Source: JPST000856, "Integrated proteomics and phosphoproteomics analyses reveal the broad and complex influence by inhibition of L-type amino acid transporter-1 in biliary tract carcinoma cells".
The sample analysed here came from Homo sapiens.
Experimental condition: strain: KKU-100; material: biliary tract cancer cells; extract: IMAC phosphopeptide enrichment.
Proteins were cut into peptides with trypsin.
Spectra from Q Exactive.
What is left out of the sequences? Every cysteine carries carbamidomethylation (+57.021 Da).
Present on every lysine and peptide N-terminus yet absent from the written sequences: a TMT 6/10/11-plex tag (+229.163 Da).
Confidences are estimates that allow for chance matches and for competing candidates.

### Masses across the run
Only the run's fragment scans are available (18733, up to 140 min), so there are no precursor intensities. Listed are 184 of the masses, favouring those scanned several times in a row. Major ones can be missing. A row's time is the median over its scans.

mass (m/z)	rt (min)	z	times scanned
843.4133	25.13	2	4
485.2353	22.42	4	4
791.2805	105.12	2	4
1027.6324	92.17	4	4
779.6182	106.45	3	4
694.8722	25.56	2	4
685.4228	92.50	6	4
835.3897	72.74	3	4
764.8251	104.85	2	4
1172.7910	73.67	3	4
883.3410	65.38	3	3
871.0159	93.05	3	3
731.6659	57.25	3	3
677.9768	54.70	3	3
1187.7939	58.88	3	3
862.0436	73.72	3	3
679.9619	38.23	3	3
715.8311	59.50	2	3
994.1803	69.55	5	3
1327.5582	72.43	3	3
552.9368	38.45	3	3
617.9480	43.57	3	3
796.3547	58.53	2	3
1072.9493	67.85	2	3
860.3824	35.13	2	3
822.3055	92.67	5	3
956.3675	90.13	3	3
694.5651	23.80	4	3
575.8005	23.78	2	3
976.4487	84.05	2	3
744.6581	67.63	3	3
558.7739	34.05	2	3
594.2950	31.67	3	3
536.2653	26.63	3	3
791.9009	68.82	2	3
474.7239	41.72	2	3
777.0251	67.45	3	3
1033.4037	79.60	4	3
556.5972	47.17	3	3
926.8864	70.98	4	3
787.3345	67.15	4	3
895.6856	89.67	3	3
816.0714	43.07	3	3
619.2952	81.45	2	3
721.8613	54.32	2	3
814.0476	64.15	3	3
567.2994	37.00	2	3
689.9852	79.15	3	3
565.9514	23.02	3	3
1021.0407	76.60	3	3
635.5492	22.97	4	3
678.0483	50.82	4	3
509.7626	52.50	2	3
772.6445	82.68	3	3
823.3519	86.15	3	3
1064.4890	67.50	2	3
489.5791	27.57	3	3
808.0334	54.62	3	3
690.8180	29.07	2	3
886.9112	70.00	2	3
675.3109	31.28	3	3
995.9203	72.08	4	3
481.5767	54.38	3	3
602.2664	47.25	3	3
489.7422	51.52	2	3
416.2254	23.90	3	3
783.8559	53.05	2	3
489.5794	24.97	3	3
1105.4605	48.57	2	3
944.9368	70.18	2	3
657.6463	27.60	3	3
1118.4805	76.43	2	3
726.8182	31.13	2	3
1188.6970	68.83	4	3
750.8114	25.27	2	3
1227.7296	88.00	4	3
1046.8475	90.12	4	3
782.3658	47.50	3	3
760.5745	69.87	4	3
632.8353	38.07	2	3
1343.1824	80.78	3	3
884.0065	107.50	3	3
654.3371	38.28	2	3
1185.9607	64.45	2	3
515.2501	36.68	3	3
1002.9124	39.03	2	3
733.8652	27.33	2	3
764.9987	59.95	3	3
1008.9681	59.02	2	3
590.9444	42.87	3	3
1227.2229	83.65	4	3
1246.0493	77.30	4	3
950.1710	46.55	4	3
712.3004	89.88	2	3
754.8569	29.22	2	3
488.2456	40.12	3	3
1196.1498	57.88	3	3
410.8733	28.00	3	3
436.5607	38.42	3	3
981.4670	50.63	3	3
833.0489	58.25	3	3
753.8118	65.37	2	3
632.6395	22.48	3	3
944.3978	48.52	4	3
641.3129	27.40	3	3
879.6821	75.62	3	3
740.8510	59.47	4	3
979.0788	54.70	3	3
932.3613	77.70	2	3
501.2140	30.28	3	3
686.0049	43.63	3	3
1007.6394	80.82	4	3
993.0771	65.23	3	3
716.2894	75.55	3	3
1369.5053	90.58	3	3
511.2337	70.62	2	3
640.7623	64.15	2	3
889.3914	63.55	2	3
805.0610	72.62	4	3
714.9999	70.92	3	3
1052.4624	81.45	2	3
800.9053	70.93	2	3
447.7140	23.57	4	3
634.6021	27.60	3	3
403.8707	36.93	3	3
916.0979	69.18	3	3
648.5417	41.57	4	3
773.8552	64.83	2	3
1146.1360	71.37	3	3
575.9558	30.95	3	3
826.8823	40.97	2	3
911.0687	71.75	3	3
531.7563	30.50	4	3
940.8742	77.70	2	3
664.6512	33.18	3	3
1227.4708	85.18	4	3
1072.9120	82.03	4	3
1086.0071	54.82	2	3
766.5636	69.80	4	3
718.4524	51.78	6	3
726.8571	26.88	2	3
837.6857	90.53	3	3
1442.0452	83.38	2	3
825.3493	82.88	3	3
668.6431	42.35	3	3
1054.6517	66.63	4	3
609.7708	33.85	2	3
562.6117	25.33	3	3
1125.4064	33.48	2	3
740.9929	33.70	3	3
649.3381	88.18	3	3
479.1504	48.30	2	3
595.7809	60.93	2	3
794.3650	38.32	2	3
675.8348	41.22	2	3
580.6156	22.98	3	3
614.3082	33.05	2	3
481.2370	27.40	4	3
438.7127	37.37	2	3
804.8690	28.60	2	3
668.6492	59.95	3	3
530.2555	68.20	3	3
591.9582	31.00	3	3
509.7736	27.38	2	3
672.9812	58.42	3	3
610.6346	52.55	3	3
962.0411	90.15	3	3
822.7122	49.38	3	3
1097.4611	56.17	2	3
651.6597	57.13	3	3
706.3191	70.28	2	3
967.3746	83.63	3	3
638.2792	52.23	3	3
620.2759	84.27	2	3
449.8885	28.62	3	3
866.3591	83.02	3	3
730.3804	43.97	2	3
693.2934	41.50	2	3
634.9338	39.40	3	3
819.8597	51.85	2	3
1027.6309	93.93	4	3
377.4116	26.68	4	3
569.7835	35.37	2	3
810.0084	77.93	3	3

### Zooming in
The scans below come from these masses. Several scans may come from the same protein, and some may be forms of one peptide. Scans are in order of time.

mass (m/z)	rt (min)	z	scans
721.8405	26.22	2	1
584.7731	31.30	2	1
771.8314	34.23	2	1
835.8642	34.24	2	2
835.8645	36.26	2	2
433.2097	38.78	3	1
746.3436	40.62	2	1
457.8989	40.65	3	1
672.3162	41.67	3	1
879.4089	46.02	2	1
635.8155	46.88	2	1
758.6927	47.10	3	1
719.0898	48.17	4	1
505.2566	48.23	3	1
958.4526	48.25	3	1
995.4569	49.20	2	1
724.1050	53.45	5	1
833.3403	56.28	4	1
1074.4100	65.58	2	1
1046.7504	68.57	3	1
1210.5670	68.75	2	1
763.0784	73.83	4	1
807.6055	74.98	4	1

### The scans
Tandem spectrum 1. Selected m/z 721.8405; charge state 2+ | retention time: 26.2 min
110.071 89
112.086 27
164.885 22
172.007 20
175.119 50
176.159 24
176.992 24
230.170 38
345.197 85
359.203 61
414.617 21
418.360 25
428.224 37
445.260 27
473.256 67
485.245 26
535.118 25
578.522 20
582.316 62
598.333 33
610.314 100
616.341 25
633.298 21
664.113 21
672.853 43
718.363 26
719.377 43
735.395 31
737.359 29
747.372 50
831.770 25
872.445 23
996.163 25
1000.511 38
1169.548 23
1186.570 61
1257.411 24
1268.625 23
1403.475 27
Peptide call: DQHHLGS[+79.9663]PSR
Estimated confidence: 0.98
Assignments:
  110.07 imm(H)
  112.09 imm(R-NH3)
  175.12 y1
  230.17 whole tag
  345.20 b1
  359.20 y3
  428.22 y4-H3PO4
  445.26 a2
  473.26 b2
  485.25 y5-H3PO4
  582.32 a3
  598.33 y6-H3PO4
  610.31 b3
  672.85 prec-H3PO4++
  719.38 a4
  735.40 y7-H3PO4
  747.37 b4
  872.45 y8-H3PO4
  1000.51 y9-H3PO4

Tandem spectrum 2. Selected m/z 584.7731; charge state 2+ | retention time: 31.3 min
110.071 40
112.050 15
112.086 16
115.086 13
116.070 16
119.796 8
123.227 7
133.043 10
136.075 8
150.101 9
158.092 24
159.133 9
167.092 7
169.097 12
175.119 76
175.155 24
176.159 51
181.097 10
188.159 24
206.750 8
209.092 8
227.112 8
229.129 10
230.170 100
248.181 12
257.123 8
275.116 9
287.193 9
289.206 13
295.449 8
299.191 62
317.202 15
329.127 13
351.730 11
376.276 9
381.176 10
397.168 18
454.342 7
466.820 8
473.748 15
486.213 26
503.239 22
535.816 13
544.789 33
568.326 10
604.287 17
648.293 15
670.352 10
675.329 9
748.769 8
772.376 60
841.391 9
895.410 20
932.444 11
Peptide call: S[+79.9663]PATPACR
Estimated confidence: 0.99
Assignments:
  112.09 imm(R-NH3)
  133.04 imm(C(cam))
  158.09 y1-NH3
  175.12 y1
  230.17 whole tag
  329.13 int. PAC
  397.17 b1
  486.21 y4-NH3
  503.24 y4
  568.33 b4-H3PO4
  604.29 y5
  648.29 b4-H2O
  675.33 y6
  772.38 y7

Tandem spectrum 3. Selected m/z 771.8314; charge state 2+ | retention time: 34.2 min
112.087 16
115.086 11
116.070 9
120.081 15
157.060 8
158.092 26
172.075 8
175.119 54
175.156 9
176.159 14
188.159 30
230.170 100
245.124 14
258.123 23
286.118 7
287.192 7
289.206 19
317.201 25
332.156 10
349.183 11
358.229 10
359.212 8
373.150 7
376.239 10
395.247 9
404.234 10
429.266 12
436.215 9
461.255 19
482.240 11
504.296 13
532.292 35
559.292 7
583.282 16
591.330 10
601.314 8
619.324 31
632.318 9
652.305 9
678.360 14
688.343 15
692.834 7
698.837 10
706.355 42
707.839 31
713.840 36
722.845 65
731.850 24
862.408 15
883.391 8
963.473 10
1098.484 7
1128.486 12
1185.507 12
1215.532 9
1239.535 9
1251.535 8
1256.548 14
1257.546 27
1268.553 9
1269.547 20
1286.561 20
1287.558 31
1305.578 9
Peptide call: SSGASSSS[+79.9663]FSSSR
Estimated confidence: 0.95
Assignments:
  112.09 imm(R-NH3)
  120.08 imm(F)
  158.09 y1-NH3
  175.12 y1
  230.17 whole tag
  245.12 y2-NH3
  289.21 a1
  317.20 b1
  332.16 y3-NH3
  349.18 y3
  376.24 a2
  404.23 b2
  436.22 y4
  461.26 b3
  504.30 a4
  532.29 b4
  583.28 y5
  591.33 a5
  601.31 b5-H2O
  619.32 b5
  652.31 y6-H3PO4
  678.36 a6
  688.34 b6-H2O
  706.36 b6
  722.85 prec-H3PO4++
  862.41 b8-H3PO4
  1128.49 y12-H3PO4

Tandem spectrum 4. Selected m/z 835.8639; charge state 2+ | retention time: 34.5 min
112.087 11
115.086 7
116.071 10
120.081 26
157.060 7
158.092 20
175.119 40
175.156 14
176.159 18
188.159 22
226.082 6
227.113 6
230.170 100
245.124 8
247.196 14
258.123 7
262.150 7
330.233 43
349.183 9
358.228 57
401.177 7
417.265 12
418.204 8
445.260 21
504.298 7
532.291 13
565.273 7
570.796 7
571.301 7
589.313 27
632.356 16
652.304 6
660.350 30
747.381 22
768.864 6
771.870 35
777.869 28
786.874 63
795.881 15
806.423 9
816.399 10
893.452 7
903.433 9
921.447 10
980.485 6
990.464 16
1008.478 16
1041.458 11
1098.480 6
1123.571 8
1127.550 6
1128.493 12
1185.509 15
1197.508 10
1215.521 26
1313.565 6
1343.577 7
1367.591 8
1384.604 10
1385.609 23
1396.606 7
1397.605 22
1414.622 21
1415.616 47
Against scan 3, the neutral mass is about 128.06 Da heavier. Shared peaks include scan 3's y1 and y3. Shifted by that mass: scan 3's b1 to 445.26 (b2 here), b2 to 532.29 (b3 here), b3 to 589.31 (b4 here), b4 to 660.35 (b5 here), b5 to 747.38 (b6 here).
Peptide call: QSSGASSSSFS[+79.9663]SSR
Estimated confidence: 0.95
Alternatives: QSSGASSSSFSS[+79.9663]SR, probability 0.05
These differ only in where the modification sits.
Assignments under the best match:
  112.09 imm(R-NH3)
  120.08 imm(F)
  158.09 y1-NH3
  175.12 y1
  230.17 whole tag
  245.12 y2-NH3
  262.15 y2
  330.23 a1
  349.18 y3
  358.23 b1
  417.27 a2
  418.20 y4-H3PO4
  445.26 b2
  504.30 a3
  532.29 b3
  565.27 y5-H3PO4
  571.30 b4-H2O
  589.31 b4
  632.36 a5
  652.30 y6-H3PO4
  660.35 b5
  747.38 b6
  786.87 prec-H3PO4++
  816.40 b7-H2O
  893.45 a8
  903.43 b8-H2O
  921.45 b8
  980.49 a9
  990.46 b9-H2O
  1008.48 b9
  1041.46 y11-H3PO4
  1128.49 y12-H3PO4
  1215.52 y13-H3PO4

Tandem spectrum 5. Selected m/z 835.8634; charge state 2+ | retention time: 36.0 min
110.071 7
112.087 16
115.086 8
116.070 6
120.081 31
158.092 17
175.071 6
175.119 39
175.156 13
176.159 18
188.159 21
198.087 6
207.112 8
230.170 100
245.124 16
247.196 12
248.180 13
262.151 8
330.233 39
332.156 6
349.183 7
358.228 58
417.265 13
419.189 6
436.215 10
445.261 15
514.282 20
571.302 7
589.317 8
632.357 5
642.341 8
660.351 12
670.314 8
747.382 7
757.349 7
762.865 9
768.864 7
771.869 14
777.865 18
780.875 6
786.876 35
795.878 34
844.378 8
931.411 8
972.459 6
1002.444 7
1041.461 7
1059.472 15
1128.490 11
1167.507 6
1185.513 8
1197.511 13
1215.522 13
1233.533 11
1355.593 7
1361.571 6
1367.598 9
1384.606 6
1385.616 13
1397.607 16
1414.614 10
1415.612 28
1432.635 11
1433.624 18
Same precursor as scan 4. A modification may sit on another residue here, which would move the fragments between the two sites. The peaks in common include that scan's b1, b2, y1, y2 and y3.
Peptide call: QSS[+79.9663]GASSSSFSSSR
Estimated confidence: 0.95
Assignments:
  112.09 imm(R-NH3)
  120.08 imm(F)
  158.09 y1-NH3
  175.07 int. SS
  175.12 y1
  230.17 whole tag
  245.12 y2-NH3
  262.15 y2
  330.23 a1
  332.16 y3-NH3
  349.18 y3
  358.23 b1
  417.27 a2
  419.19 y4-NH3
  436.22 y4
  445.26 b2
  514.28 b3-H3PO4
  571.30 b4-H3PO4
  642.34 b5-H3PO4
  670.31 y6
  757.35 y7
  786.88 prec-H3PO4++
  844.38 y8
  931.41 y9
  1002.44 y10
  1041.46 y11-H2O
  1059.47 y11
  1128.49 y12-H3PO4
  1215.52 y13-H3PO4

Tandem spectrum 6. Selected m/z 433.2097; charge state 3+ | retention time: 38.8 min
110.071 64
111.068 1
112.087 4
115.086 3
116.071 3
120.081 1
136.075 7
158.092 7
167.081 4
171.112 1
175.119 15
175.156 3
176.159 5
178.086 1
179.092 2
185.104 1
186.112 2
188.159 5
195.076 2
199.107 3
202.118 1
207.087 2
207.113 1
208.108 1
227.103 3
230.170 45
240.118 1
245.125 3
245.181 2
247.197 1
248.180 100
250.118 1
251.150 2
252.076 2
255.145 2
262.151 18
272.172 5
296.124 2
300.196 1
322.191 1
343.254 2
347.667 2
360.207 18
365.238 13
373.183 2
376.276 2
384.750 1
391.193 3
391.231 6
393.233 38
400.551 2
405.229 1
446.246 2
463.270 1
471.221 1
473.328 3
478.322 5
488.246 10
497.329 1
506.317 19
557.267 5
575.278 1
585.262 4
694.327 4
Peptide call: YLHS[+79.9663]PESR
Estimated confidence: 0.99
Assignments:
  110.07 imm(H)
  112.09 imm(R-NH3)
  136.08 imm(Y)
  158.09 y1-NH3
  175.12 y1
  199.11 int. PE-CO
  227.10 int. PE
  230.17 whole tag
  245.13 y2-NH3
  251.15 int. LH
  262.15 y2
  322.19 b3++
  347.67 y6-H3PO4++
  365.24 a1
  373.18 y3-H2O
  391.19 y3
  393.23 b1
  400.55 prec-H3PO4+++
  405.23 b5-H3PO4++
  471.22 y4-NH3
  478.32 a2
  488.25 y4
  506.32 b2
  557.27 y5-H3PO4
  694.33 y6-H3PO4

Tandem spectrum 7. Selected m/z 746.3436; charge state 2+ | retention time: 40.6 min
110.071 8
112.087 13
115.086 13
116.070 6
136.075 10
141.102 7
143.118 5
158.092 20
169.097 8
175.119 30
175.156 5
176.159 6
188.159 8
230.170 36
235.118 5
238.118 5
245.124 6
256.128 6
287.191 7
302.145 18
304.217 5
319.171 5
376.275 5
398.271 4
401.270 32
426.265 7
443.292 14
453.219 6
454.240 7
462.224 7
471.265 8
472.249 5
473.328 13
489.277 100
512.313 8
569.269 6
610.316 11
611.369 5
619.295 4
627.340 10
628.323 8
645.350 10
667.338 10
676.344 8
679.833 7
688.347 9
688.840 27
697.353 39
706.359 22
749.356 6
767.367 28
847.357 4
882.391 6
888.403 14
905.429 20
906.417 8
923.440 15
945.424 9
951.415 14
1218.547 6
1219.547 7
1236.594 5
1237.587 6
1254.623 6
Peptide call: GRS[+79.9663]DYDGIGSR
Estimated confidence: 0.99
Assignments:
  112.09 imm(R-NH3)
  136.08 imm(Y)
  158.09 y1-NH3
  175.12 y1
  230.17 whole tag
  245.12 y2-NH3
  287.19 b1
  302.15 y3-NH3
  319.17 y3
  426.27 b2-NH3
  443.29 b2
  453.22 b6-H3PO4++
  471.27 y5-H2O
  472.25 y5-NH3
  489.28 y5
  512.31 b3-H3PO4
  627.34 b4-H3PO4
  697.35 prec-H3PO4++
  749.36 y7-H2O
  767.37 y7
  882.39 y8
  905.43 b6-H3PO4
  951.42 y9-H3PO4

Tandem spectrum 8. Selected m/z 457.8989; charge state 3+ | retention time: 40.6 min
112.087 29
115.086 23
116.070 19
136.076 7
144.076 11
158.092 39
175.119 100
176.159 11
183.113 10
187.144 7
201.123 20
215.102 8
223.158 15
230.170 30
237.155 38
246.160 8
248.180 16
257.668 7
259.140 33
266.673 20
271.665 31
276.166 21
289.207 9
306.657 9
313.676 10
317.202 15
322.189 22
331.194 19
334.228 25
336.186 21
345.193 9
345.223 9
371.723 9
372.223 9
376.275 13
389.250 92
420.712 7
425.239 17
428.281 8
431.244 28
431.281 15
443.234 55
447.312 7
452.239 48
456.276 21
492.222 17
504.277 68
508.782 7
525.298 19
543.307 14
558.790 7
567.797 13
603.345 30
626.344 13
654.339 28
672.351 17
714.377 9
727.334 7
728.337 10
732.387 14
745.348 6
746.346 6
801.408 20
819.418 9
Peptide call: SRS[+79.9663]EVDLTR
Estimated confidence: 0.99
Assignments:
  112.09 imm(R-NH3)
  158.09 y1-NH3
  175.12 y1
  215.10 int. VD
  230.17 whole tag
  237.16 b2++
  259.14 y2-NH3
  271.67 b3-H3PO4++
  276.17 y2
  289.21 a1
  317.20 b1
  336.19 b4-H3PO4++
  372.22 y3-NH3
  389.25 y3
  425.24 prec-H3PO4+++
  443.23 b6-H3PO4++
  456.28 b2-NH3
  492.22 b6++
  504.28 y4
  603.35 y5
  714.38 y6-H2O
  732.39 y6
  801.41 y7-H3PO4

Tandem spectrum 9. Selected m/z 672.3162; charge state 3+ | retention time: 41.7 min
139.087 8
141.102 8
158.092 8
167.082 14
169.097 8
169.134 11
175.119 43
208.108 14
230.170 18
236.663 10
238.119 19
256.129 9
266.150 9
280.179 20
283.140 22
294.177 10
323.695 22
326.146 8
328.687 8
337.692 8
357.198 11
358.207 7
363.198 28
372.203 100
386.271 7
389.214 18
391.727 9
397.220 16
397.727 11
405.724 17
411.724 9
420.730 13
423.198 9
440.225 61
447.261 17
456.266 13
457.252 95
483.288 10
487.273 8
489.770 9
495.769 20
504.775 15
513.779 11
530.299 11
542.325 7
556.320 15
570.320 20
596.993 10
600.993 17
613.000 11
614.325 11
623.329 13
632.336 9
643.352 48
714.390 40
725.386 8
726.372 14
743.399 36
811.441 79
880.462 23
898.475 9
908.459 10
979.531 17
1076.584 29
Peptide call: RNSSS[+79.9663]PVS[+79.9663]PASVPGQR
Estimated confidence: 0.80
Alternatives: RNSS[+79.9663]SPVS[+79.9663]PASVPGQR, probability 0.15
These differ only in where the modification sits.
Assignments under the best match:
  141.10 int. PA-CO
  158.09 y1-NH3
  169.10 int. PA
  175.12 y1
  230.17 whole tag
  238.12 int. PAS-H2O
  256.13 int. PAS
  283.14 int. PGQ
  294.18 b3++
  328.69 b4-H2O++
  337.69 b4++
  372.20 b5-H3PO4++
  386.27 b1
  397.22 y8-H2O++
  420.73 b6-H3PO4++
  440.23 y4-NH3
  457.25 y4
  483.29 b2-NH3
  556.32 y5
  570.32 b3-NH3
  643.35 y6
  714.39 y7
  743.40 b5-H3PO4
  811.44 y8
  880.46 y9-H3PO4
  979.53 y10-H3PO4
  1076.58 y11-H3PO4

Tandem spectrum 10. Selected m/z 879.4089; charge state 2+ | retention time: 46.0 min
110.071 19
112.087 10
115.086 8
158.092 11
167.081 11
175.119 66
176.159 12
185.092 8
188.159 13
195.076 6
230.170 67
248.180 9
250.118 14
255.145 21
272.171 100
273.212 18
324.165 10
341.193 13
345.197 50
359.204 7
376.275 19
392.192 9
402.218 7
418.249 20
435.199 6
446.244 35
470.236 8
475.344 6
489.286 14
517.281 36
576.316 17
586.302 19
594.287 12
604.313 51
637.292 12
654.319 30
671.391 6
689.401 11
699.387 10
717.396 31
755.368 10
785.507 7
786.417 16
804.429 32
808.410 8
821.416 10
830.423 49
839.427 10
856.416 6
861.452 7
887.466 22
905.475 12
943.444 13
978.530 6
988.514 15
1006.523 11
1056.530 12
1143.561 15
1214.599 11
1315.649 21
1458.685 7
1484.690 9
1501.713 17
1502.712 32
Peptide call: DTASLSTTPSES[+79.9663]PR
Estimated confidence: 0.90
Alternatives: DTASLSTTPS[+79.9663]ESPR, probability 0.10
These differ only in where the modification sits.
Assignments under the best match:
  112.09 imm(R-NH3)
  158.09 y1-NH3
  167.08 int. PS-H2O
  175.12 y1
  185.09 int. PS
  230.17 whole tag
  255.15 y2-NH3
  272.17 y2
  341.19 y3-H3PO4
  345.20 b1
  418.25 a2
  446.24 b2
  470.24 y4-H3PO4
  489.29 a3
  517.28 b3
  576.32 a4
  586.30 b4-H2O
  604.31 b4
  654.32 y6-H3PO4
  689.40 a5
  699.39 b5-H2O
  717.40 b5
  755.37 y7-H3PO4
  786.42 b6-H2O
  804.43 b6
  830.42 prec-H3PO4++
  856.42 y8-H3PO4
  887.47 b7-H2O
  905.48 b7
  943.44 y9-H3PO4
  978.53 a8
  988.51 b8-H2O
  1006.52 b8
  1056.53 y10-H3PO4
  1143.56 y11-H3PO4
  1214.60 y12-H3PO4
  1315.65 y13-H3PO4

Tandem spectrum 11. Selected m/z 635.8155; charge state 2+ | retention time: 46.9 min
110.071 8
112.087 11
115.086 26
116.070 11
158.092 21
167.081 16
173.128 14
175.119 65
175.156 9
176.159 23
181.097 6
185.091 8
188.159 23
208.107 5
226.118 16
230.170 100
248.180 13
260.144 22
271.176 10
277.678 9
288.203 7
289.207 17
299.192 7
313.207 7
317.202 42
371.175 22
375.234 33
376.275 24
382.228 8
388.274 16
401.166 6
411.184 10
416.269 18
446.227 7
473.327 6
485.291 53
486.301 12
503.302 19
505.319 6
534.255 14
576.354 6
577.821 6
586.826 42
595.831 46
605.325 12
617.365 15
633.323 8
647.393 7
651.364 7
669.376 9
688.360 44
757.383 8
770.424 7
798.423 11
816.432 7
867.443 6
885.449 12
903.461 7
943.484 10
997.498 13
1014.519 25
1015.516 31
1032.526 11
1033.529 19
Peptide call: SVS[+79.9663]PSESLR
Estimated confidence: 0.95
Assignments:
  112.09 imm(R-NH3)
  158.09 y1-NH3
  175.12 y1
  230.17 whole tag
  271.18 y2-NH3
  288.20 y2
  289.21 a1
  317.20 b1
  375.23 y3
  388.27 a2
  401.17 int. PSES
  416.27 b2
  485.29 b3-H3PO4
  586.83 prec-H3PO4++
  669.38 b5-H3PO4
  688.36 y6
  757.38 y7-H3PO4
  798.42 b6-H3PO4
  885.45 b7-H3PO4

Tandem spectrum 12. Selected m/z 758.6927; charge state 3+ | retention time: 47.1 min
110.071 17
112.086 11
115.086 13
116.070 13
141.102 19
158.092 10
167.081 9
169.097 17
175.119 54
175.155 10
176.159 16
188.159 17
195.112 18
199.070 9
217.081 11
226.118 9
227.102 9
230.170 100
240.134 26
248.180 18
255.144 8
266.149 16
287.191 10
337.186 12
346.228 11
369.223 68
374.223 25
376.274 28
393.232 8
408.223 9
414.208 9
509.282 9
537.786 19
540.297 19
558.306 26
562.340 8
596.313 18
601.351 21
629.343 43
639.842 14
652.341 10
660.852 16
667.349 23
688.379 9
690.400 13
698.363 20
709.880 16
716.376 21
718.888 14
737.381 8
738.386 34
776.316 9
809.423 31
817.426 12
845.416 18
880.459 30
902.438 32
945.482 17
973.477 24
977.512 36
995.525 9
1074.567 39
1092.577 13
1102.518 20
Peptide call: GTGGVDTAAVGGVFDVS[+79.9663]NADR
Estimated confidence: 0.50
Assignments:
  112.09 imm(R-NH3)
  158.09 y1-NH3
  175.12 y1
  230.17 whole tag
  287.19 b1
  601.35 b5
  688.38 a6
  698.36 b6-H2O
  716.38 b6
  817.43 b7

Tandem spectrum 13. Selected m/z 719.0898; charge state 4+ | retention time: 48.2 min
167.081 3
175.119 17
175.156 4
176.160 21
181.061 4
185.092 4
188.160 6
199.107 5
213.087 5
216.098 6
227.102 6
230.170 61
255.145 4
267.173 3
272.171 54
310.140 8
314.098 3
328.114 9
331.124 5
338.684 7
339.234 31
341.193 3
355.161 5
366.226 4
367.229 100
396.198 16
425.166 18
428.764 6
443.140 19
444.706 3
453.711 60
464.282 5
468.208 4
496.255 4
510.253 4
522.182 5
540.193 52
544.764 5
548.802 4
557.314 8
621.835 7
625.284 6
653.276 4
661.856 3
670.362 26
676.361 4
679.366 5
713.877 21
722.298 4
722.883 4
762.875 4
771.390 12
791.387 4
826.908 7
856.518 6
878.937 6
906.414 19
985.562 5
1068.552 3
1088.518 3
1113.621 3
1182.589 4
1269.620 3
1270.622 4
Peptide call: HPPDDDLSQDSPEQEASKS[+79.9663]PR
Estimated confidence: 0.95
Assignments:
  167.08 int. SP-H2O
  175.12 y1
  185.09 int. SP
  199.11 int. PE-CO
  213.09 int. PD
  216.10 int. SQ
  227.10 int. PE
  230.17 whole tag
  255.15 y2-NH3
  272.17 y2
  310.14 int. PPD
  328.11 int. PDD
  331.12 int. SQD
  338.68 b4++
  339.23 a1
  341.19 y3-H3PO4
  355.16 int. PEQ
  367.23 b1
  396.20 b5++
  425.17 int. PPDD
  428.76 y6-H3PO4++
  443.14 int. PDDD
  444.71 b6-H2O++
  453.71 b6++
  464.28 b2
  510.25 b7++
  540.19 int. PPDDD
  544.76 b8-H2O++
  557.31 y8-H3PO4++
  621.84 y9-H3PO4++
  653.28 int. PPDDDL
  670.36 y10-H3PO4++
  676.36 b4
  713.88 y11-H3PO4++
  771.39 y12-H3PO4++
  791.39 b5
  856.52 y6-H3PO4
  878.94 y14-H3PO4++
  906.41 b6
  985.56 y7-H3PO4
  1088.52 b8-H2O
  1113.62 y8-H3PO4

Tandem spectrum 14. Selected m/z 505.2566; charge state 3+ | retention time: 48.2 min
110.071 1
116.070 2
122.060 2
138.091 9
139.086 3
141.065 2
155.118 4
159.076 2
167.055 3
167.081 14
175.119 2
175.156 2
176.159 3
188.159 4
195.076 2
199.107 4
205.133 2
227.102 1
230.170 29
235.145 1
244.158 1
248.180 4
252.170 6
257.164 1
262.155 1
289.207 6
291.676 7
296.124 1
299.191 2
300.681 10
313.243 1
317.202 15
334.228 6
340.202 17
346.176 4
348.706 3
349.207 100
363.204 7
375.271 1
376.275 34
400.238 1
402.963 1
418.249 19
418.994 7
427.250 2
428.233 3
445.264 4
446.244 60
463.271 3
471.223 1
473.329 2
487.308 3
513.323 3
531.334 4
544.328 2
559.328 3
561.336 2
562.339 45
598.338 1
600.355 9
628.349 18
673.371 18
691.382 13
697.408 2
Peptide call: SEIS[+79.9663]PEGEK
Estimated confidence: 0.99
Assignments:
  199.11 int. PE-CO
  227.10 int. PE
  230.17 whole tag
  244.16 y2-H2O++
  289.21 a1
  317.20 b1
  376.28 y1
  418.25 a2
  428.23 b2-H2O
  446.24 b2
  487.31 y2-H2O
  531.33 a3
  544.33 y3-H2O
  559.33 b3
  562.34 y3
  628.35 b4-H3PO4
  673.37 y4-H2O
  691.38 y4

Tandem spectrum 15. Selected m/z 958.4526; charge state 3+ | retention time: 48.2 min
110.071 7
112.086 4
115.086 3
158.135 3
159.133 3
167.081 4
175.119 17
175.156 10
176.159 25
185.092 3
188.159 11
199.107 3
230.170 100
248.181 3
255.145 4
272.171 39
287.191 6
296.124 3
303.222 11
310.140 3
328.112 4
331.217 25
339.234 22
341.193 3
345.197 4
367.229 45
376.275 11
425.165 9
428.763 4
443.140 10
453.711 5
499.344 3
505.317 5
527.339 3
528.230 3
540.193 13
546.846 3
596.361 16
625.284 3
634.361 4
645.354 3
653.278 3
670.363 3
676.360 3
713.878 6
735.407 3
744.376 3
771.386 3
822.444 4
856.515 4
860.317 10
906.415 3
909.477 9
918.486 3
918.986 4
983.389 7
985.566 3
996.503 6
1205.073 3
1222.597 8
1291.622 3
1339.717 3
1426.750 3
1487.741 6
The same neutral mass as scan 13, in a different charge state and at about the same time. Recurring here: that scan's b1, b4, b6, b6++, y1 and y2.
Peptide call: HPPDDDLSQDSPEQEASKS[+79.9663]PR
Estimated confidence: 0.95
Assignments:
  110.07 imm(H)
  112.09 imm(R-NH3)
  175.12 y1
  230.17 whole tag
  255.15 y2-NH3
  272.17 y2
  310.14 int. PPD
  328.11 int. PDD
  339.23 a1
  341.19 y3-H3PO4
  367.23 b1
  425.17 int. PPDD
  428.76 y6-H3PO4++
  443.14 int. PDDD
  453.71 b6++
  540.19 int. PPDDD
  653.28 int. PPDDDL
  670.36 y10-H3PO4++
  676.36 b4
  713.88 y11-H3PO4++
  771.39 y12-H3PO4++
  856.52 y6-H3PO4
  906.42 b6
  985.57 y7-H3PO4
  1205.07 y20-H3PO4++
  1339.72 y10-H3PO4
  1426.75 y11-H3PO4

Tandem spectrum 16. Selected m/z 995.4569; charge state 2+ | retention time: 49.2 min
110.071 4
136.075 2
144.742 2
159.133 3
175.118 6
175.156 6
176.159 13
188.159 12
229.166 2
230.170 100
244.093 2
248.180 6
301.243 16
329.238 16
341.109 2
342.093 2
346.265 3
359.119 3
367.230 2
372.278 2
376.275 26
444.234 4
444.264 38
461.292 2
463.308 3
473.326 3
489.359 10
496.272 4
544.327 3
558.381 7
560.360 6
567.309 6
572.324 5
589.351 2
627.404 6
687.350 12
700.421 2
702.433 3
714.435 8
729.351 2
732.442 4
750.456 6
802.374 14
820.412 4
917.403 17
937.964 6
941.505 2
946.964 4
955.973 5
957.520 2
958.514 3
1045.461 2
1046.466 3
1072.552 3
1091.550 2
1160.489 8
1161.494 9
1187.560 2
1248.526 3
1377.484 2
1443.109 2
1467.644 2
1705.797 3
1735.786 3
Peptide call: VDQDDDQDSSS[+79.9663]LK
Estimated confidence: 0.70
Alternatives: VDQDDDQDSS[+79.9663]SLK, probability 0.15; VDQDDDQDS[+79.9663]SSLK, probability 0.10
These differ only in where the modification sits.
Assignments under the best match:
  230.17 whole tag
  301.24 a1
  329.24 b1
  359.12 int. DQD
  376.28 y1
  444.26 b2
  489.36 y2
  544.33 a3
  558.38 y3-H3PO4
  572.32 b3
  687.35 b4
  732.44 y5-H3PO4
  802.37 b5
  917.40 b6
  1045.46 b7
  1046.47 b7 iso1
  1160.49 b8
  1161.49 b8 iso1

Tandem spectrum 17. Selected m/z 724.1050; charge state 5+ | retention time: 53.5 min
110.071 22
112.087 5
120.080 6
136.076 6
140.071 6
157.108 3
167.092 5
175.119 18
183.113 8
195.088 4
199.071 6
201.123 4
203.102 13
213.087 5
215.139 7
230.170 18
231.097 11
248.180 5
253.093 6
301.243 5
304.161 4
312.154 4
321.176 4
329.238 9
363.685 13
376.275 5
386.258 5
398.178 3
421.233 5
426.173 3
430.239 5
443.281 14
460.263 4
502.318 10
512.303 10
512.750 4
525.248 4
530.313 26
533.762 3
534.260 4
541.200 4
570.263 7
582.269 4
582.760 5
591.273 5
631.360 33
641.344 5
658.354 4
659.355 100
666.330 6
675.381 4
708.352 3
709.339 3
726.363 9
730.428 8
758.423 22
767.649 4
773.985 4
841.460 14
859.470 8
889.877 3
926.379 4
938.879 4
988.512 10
Peptide call: VGGSEVTELSGSGHDSSY[+79.9663]YDDRS[+79.9663]DHERER selected as M+1
Estimated confidence: 0.20
Alternatives: VGGSEVTELSGSGHDS[+79.9663]SYYDDRS[+79.9663]DHERER selected as M+1, probability 0.20; VGGSEVTELSGSGHDSS[+79.9663]YYDDRS[+79.9663]DHERER selected as M+1, probability 0.20; VGGSEVTELSGSGHDSSYY[+79.9663]DDRS[+79.9663]DHERER selected as M+1, probability 0.15
These differ only in where the modification sits.
Assignments under the best match:
  110.07 imm(H)
  112.09 imm(R-NH3)
  136.08 imm(Y)
  157.11 y1-H2O
  167.09 int. GH-CO
  175.12 y1
  183.11 int. VT-H2O
  195.09 int. GH
  201.12 int. VT
  203.10 int. TE-CO
  213.09 int. TE-H2O
  230.17 whole tag
  231.10 int. TE
  253.09 int. HD
  301.24 a1
  304.16 y2
  329.24 b1
  363.69 y5++
  386.26 b2
  443.28 b3
  460.26 y3
  502.32 a4
  512.30 b4-H2O
  530.31 b4
  533.76 y8-H3PO4++
  534.26 y8-H3PO4++ iso1
  591.27 y9-H3PO4++
  631.36 a5
  641.34 b5-H2O
  659.36 b5
  708.35 y5-H2O
  709.34 y5-NH3
  726.36 y5
  730.43 a6
  758.42 b6
  841.46 b7-H2O
  859.47 b7
  988.51 b8

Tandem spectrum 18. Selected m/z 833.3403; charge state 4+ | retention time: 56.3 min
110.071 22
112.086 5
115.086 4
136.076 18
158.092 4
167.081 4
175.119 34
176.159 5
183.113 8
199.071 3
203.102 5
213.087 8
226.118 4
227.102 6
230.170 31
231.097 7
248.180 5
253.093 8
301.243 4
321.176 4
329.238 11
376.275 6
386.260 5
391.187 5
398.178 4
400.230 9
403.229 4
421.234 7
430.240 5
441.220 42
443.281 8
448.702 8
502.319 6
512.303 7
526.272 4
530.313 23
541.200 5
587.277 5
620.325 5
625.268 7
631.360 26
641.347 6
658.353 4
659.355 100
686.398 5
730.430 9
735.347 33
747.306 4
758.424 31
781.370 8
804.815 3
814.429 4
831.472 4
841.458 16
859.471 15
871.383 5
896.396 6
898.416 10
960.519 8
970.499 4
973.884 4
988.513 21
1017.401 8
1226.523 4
Peptide call: VGGSEVTELSGSGHDS[+79.9663]SYYDDRS[+79.9663]DHER
Estimated confidence: 0.20
Alternatives: VGGSEVTELSGS[+79.9663]GHDSSYYDDRS[+79.9663]DHER, probability 0.20; VGGSEVTELSGSGHDSSY[+79.9663]YDDRS[+79.9663]DHER, probability 0.20; VGGSEVTELS[+79.9663]GSGHDSSYYDDRS[+79.9663]DHER, probability 0.15
These differ only in where the modification sits.
Assignments under the best match:
  110.07 imm(H)
  112.09 imm(R-NH3)
  136.08 imm(Y)
  158.09 y1-NH3
  175.12 y1
  203.10 int. TE-CO
  213.09 int. TE-H2O
  230.17 whole tag
  231.10 int. TE
  253.09 int. HD
  301.24 a1
  329.24 b1
  386.26 b2
  391.19 y6-H3PO4++
  441.22 y3
  443.28 b3
  448.70 y7-H3PO4++
  502.32 a4
  512.30 b4-H2O
  530.31 b4
  625.27 y5-H3PO4
  631.36 a5
  641.35 b5-H2O
  659.36 b5
  730.43 a6
  758.42 b6
  781.37 y6-H3PO4
  831.47 a7
  841.46 b7-H2O
  859.47 b7
  896.40 y7-H3PO4
  960.52 a8
  970.50 b8-H2O
  988.51 b8

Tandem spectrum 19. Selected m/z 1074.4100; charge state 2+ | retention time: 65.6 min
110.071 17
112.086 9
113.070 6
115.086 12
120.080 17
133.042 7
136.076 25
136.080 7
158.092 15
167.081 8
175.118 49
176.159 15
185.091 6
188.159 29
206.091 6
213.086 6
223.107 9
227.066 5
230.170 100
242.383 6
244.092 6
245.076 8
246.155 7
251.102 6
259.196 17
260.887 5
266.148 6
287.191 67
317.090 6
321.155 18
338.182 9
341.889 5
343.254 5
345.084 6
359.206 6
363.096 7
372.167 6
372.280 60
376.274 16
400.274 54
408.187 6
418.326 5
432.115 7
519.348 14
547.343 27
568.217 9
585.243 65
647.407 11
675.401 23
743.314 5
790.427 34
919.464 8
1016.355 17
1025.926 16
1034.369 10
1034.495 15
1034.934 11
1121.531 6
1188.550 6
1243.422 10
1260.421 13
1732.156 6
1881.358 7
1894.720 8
Peptide call: GLFQDEDSCS[+79.9663]DCSYR
Estimated confidence: 0.75
Alternatives: GLFQDEDS[+79.9663]CSDCSYR, probability 0.15
These differ only in where the modification sits.
Assignments under the best match:
  112.09 imm(R-NH3)
  120.08 imm(F)
  133.04 imm(C(cam))
  136.08 imm(Y)
  158.09 y1-NH3
  175.12 y1
  223.11 int. SY-CO
  227.07 int. DE-H2O
  230.17 whole tag
  244.09 int. QD
  245.08 int. DE
  251.10 int. SY
  259.20 a1
  287.19 b1
  321.16 y2-NH3
  338.18 y2
  345.08 int. DSC-H2O
  363.10 int. DSC
  372.28 a2
  400.27 b2
  408.19 y3-NH3
  519.35 a3
  547.34 b3
  568.22 y4-NH3
  585.24 y4
  647.41 a4
  675.40 b4
  790.43 b5
  919.46 b6
  1016.36 y8-H3PO4
  1034.50 b7
  1121.53 b8
  1260.42 y10-H3PO4

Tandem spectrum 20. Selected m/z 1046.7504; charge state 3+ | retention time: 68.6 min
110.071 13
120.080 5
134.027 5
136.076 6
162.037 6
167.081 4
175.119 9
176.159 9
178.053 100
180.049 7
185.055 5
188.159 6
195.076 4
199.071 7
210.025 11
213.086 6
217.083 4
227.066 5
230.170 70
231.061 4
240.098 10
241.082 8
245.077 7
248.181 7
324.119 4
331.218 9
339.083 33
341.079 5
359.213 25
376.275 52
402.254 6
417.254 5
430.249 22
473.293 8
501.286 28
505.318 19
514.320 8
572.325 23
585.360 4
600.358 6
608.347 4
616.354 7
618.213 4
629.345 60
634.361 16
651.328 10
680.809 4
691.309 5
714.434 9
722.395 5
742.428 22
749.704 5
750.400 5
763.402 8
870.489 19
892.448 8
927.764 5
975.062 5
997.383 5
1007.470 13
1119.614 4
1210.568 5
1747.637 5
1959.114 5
Peptide call: none found

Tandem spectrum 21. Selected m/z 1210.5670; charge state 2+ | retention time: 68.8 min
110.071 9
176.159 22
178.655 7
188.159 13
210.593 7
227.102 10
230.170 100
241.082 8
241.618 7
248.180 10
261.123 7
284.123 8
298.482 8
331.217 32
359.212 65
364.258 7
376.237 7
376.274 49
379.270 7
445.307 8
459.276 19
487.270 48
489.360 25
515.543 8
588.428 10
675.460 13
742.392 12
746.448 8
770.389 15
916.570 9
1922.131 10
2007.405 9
Peptide call: EQPGEEY[+79.9663]SEEEESVLK
Estimated confidence: 0.45
Alternatives: EQPGEEYS[+79.9663]EEEESVLK, probability 0.40
These differ only in where the modification sits.
Assignments under the best match:
  230.17 whole tag
  284.12 int. PGE
  331.22 a1
  359.21 b1
  376.27 y1
  459.28 a2
  487.27 b2
  489.36 y2
  588.43 y3
  675.46 y4
  742.39 a5
  770.39 b5

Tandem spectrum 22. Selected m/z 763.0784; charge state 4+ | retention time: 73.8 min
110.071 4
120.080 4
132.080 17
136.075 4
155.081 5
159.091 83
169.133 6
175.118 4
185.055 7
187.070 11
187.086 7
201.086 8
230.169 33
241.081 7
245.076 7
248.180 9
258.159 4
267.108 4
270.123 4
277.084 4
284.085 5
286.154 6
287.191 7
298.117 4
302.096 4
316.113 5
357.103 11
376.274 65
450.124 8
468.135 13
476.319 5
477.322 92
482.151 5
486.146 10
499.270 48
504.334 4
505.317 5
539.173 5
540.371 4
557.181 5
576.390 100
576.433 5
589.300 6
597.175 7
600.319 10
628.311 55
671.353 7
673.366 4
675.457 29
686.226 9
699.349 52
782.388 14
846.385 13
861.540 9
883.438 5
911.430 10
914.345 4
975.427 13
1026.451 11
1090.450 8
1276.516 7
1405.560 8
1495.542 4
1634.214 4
Peptide call: GPDEAM[+15.9949]EDGEEGS[+79.9663]DDEAEWVVTK
Estimated confidence: 0.99
Assignments:
  159.09 imm(W)
  187.07 int. GE
  201.09 int. EA
  230.17 whole tag
  245.08 int. DE
  258.16 int. WV-CO
  277.08 int. M[+15.9949]E
  284.09 int. EDG-H2O
  286.15 int. WV
  287.19 b1
  302.10 int. EDG
  316.11 int. DEA
  376.27 y1
  477.32 y2
  499.27 b3
  576.39 y3
  600.32 a4
  628.31 b4
  671.35 a5
  675.46 y4
  699.35 b5
  782.39 b6-CH4SO
  846.39 b6
  861.54 y5
  911.43 b7-CH4SO
  975.43 b7
  1026.45 b8-CH4SO
  1090.45 b8
  1276.52 b10
  1405.56 b11

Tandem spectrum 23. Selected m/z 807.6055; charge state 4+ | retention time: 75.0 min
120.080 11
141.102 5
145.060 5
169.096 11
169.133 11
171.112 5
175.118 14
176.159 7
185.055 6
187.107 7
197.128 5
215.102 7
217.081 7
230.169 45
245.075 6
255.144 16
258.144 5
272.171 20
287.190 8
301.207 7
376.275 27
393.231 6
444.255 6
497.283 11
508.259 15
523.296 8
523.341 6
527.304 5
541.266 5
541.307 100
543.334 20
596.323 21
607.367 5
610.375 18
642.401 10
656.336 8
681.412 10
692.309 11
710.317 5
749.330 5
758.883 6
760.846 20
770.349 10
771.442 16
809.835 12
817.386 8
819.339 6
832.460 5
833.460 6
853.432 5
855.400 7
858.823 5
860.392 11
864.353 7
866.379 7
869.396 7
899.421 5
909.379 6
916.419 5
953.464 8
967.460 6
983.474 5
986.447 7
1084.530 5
Peptide call: YDS[+79.9663]DGDKS[+79.9663]DDLVVDVSNEDPATPR
Estimated confidence: 0.99
Assignments:
  175.12 y1
  230.17 whole tag
  255.14 y2-NH3
  272.17 y2
  393.23 b1
  444.26 y4
  508.26 b2
  523.30 y5-H2O
  541.31 y5
  656.34 y6
  692.31 b4-H3PO4
  749.33 b5-H3PO4
  809.84 b10-H3PO4++
  858.82 b10++
  864.35 b6-H3PO4
  866.38 b11-H3PO4++
  899.42 y8
  986.45 y9

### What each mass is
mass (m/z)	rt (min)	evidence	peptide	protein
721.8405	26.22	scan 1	DQHHLGS[+79.9663]PSR	BRD9
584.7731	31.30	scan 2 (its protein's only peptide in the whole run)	S[+79.9663]PATPACR	CDCA2 (rests on one peptide)
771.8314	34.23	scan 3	SSGASSSS[+79.9663]FSSSR	DDX3X
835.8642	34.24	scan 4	QSSGASSSSFS[+79.9663]SSR (site uncertain)	DDX3X
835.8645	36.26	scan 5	QSS[+79.9663]GASSSSFSSSR	DDX3X
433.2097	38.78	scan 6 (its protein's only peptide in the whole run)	YLHS[+79.9663]PESR	KAT6B (rests on one peptide)
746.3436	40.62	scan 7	GRS[+79.9663]DYDGIGSR	DDX3X
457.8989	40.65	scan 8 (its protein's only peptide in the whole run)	SRS[+79.9663]EVDLTR	GMPR2 (rests on one peptide)
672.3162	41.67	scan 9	RNSSS[+79.9663]PVS[+79.9663]PASVPGQR (site uncertain)	IRF2BPL
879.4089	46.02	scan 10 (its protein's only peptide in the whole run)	DTASLSTTPSES[+79.9663]PR (site uncertain)	GPHN (rests on one peptide)
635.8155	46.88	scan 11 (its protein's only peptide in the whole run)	SVS[+79.9663]PSESLR	TLE3 (rests on one peptide)
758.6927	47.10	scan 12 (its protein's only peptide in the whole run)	GTGGVDTAAVGGVFDVS[+79.9663]NADR (only a guess)	CKB, if the peptide is right (rests on one peptide)
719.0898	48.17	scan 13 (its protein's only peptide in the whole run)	HPPDDDLSQDSPEQEASKS[+79.9663]PR	FOXJ2 (rests on one peptide)
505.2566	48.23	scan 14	SEIS[+79.9663]PEGEK	NEK1
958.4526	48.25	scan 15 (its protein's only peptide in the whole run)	HPPDDDLSQDSPEQEASKS[+79.9663]PR	FOXJ2 (rests on one peptide)
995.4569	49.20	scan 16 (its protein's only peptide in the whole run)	VDQDDDQDSSS[+79.9663]LK (site uncertain)	RNF214 (rests on one peptide)
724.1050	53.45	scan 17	VGGSEVTELSGSGHDSSY[+79.9663]YDDRS[+79.9663]DHERER selected as M+1 (only a guess)	BRD9, if the peptide is right
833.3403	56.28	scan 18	VGGSEVTELSGSGHDS[+79.9663]SYYDDRS[+79.9663]DHER (only a guess)	BRD9, if the peptide is right
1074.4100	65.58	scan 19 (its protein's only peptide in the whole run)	GLFQDEDSCS[+79.9663]DCSYR (site uncertain)	SHCBP1 (rests on one peptide)
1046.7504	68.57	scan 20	not assigned	-
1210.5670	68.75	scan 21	EQPGEEY[+79.9663]SEEEESVLK (site uncertain)	NEK1
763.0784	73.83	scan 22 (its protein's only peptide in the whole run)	GPDEAM[+15.9949]EDGEEGS[+79.9663]DDEAEWVVTK	EHD2 (rests on one peptide)
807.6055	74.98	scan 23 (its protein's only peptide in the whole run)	YDS[+79.9663]DGDKS[+79.9663]DDLVVDVSNEDPATPR	TLE3 (rests on one peptide)

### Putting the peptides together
- Scans 3, 4, 5 and 7: 3 peptides of ATP-dependent RNA helicase DDX3X (DDX3X, O00571). These scans cover residues 100-110 and 604-617 of its 662 residues.
- Scans 11 and 23: 2 peptides of Transducin-like enhancer protein 3 (TLE3, Q04726). These scans cover residues 201-209 and 238-261 of its 772 residues.
- Scans 14 and 21: 2 peptides of Serine/threonine-protein kinase Nek1 (NEK1, Q96PY6). These scans cover residues 834-842 and 1119-1134 of its 1258 residues.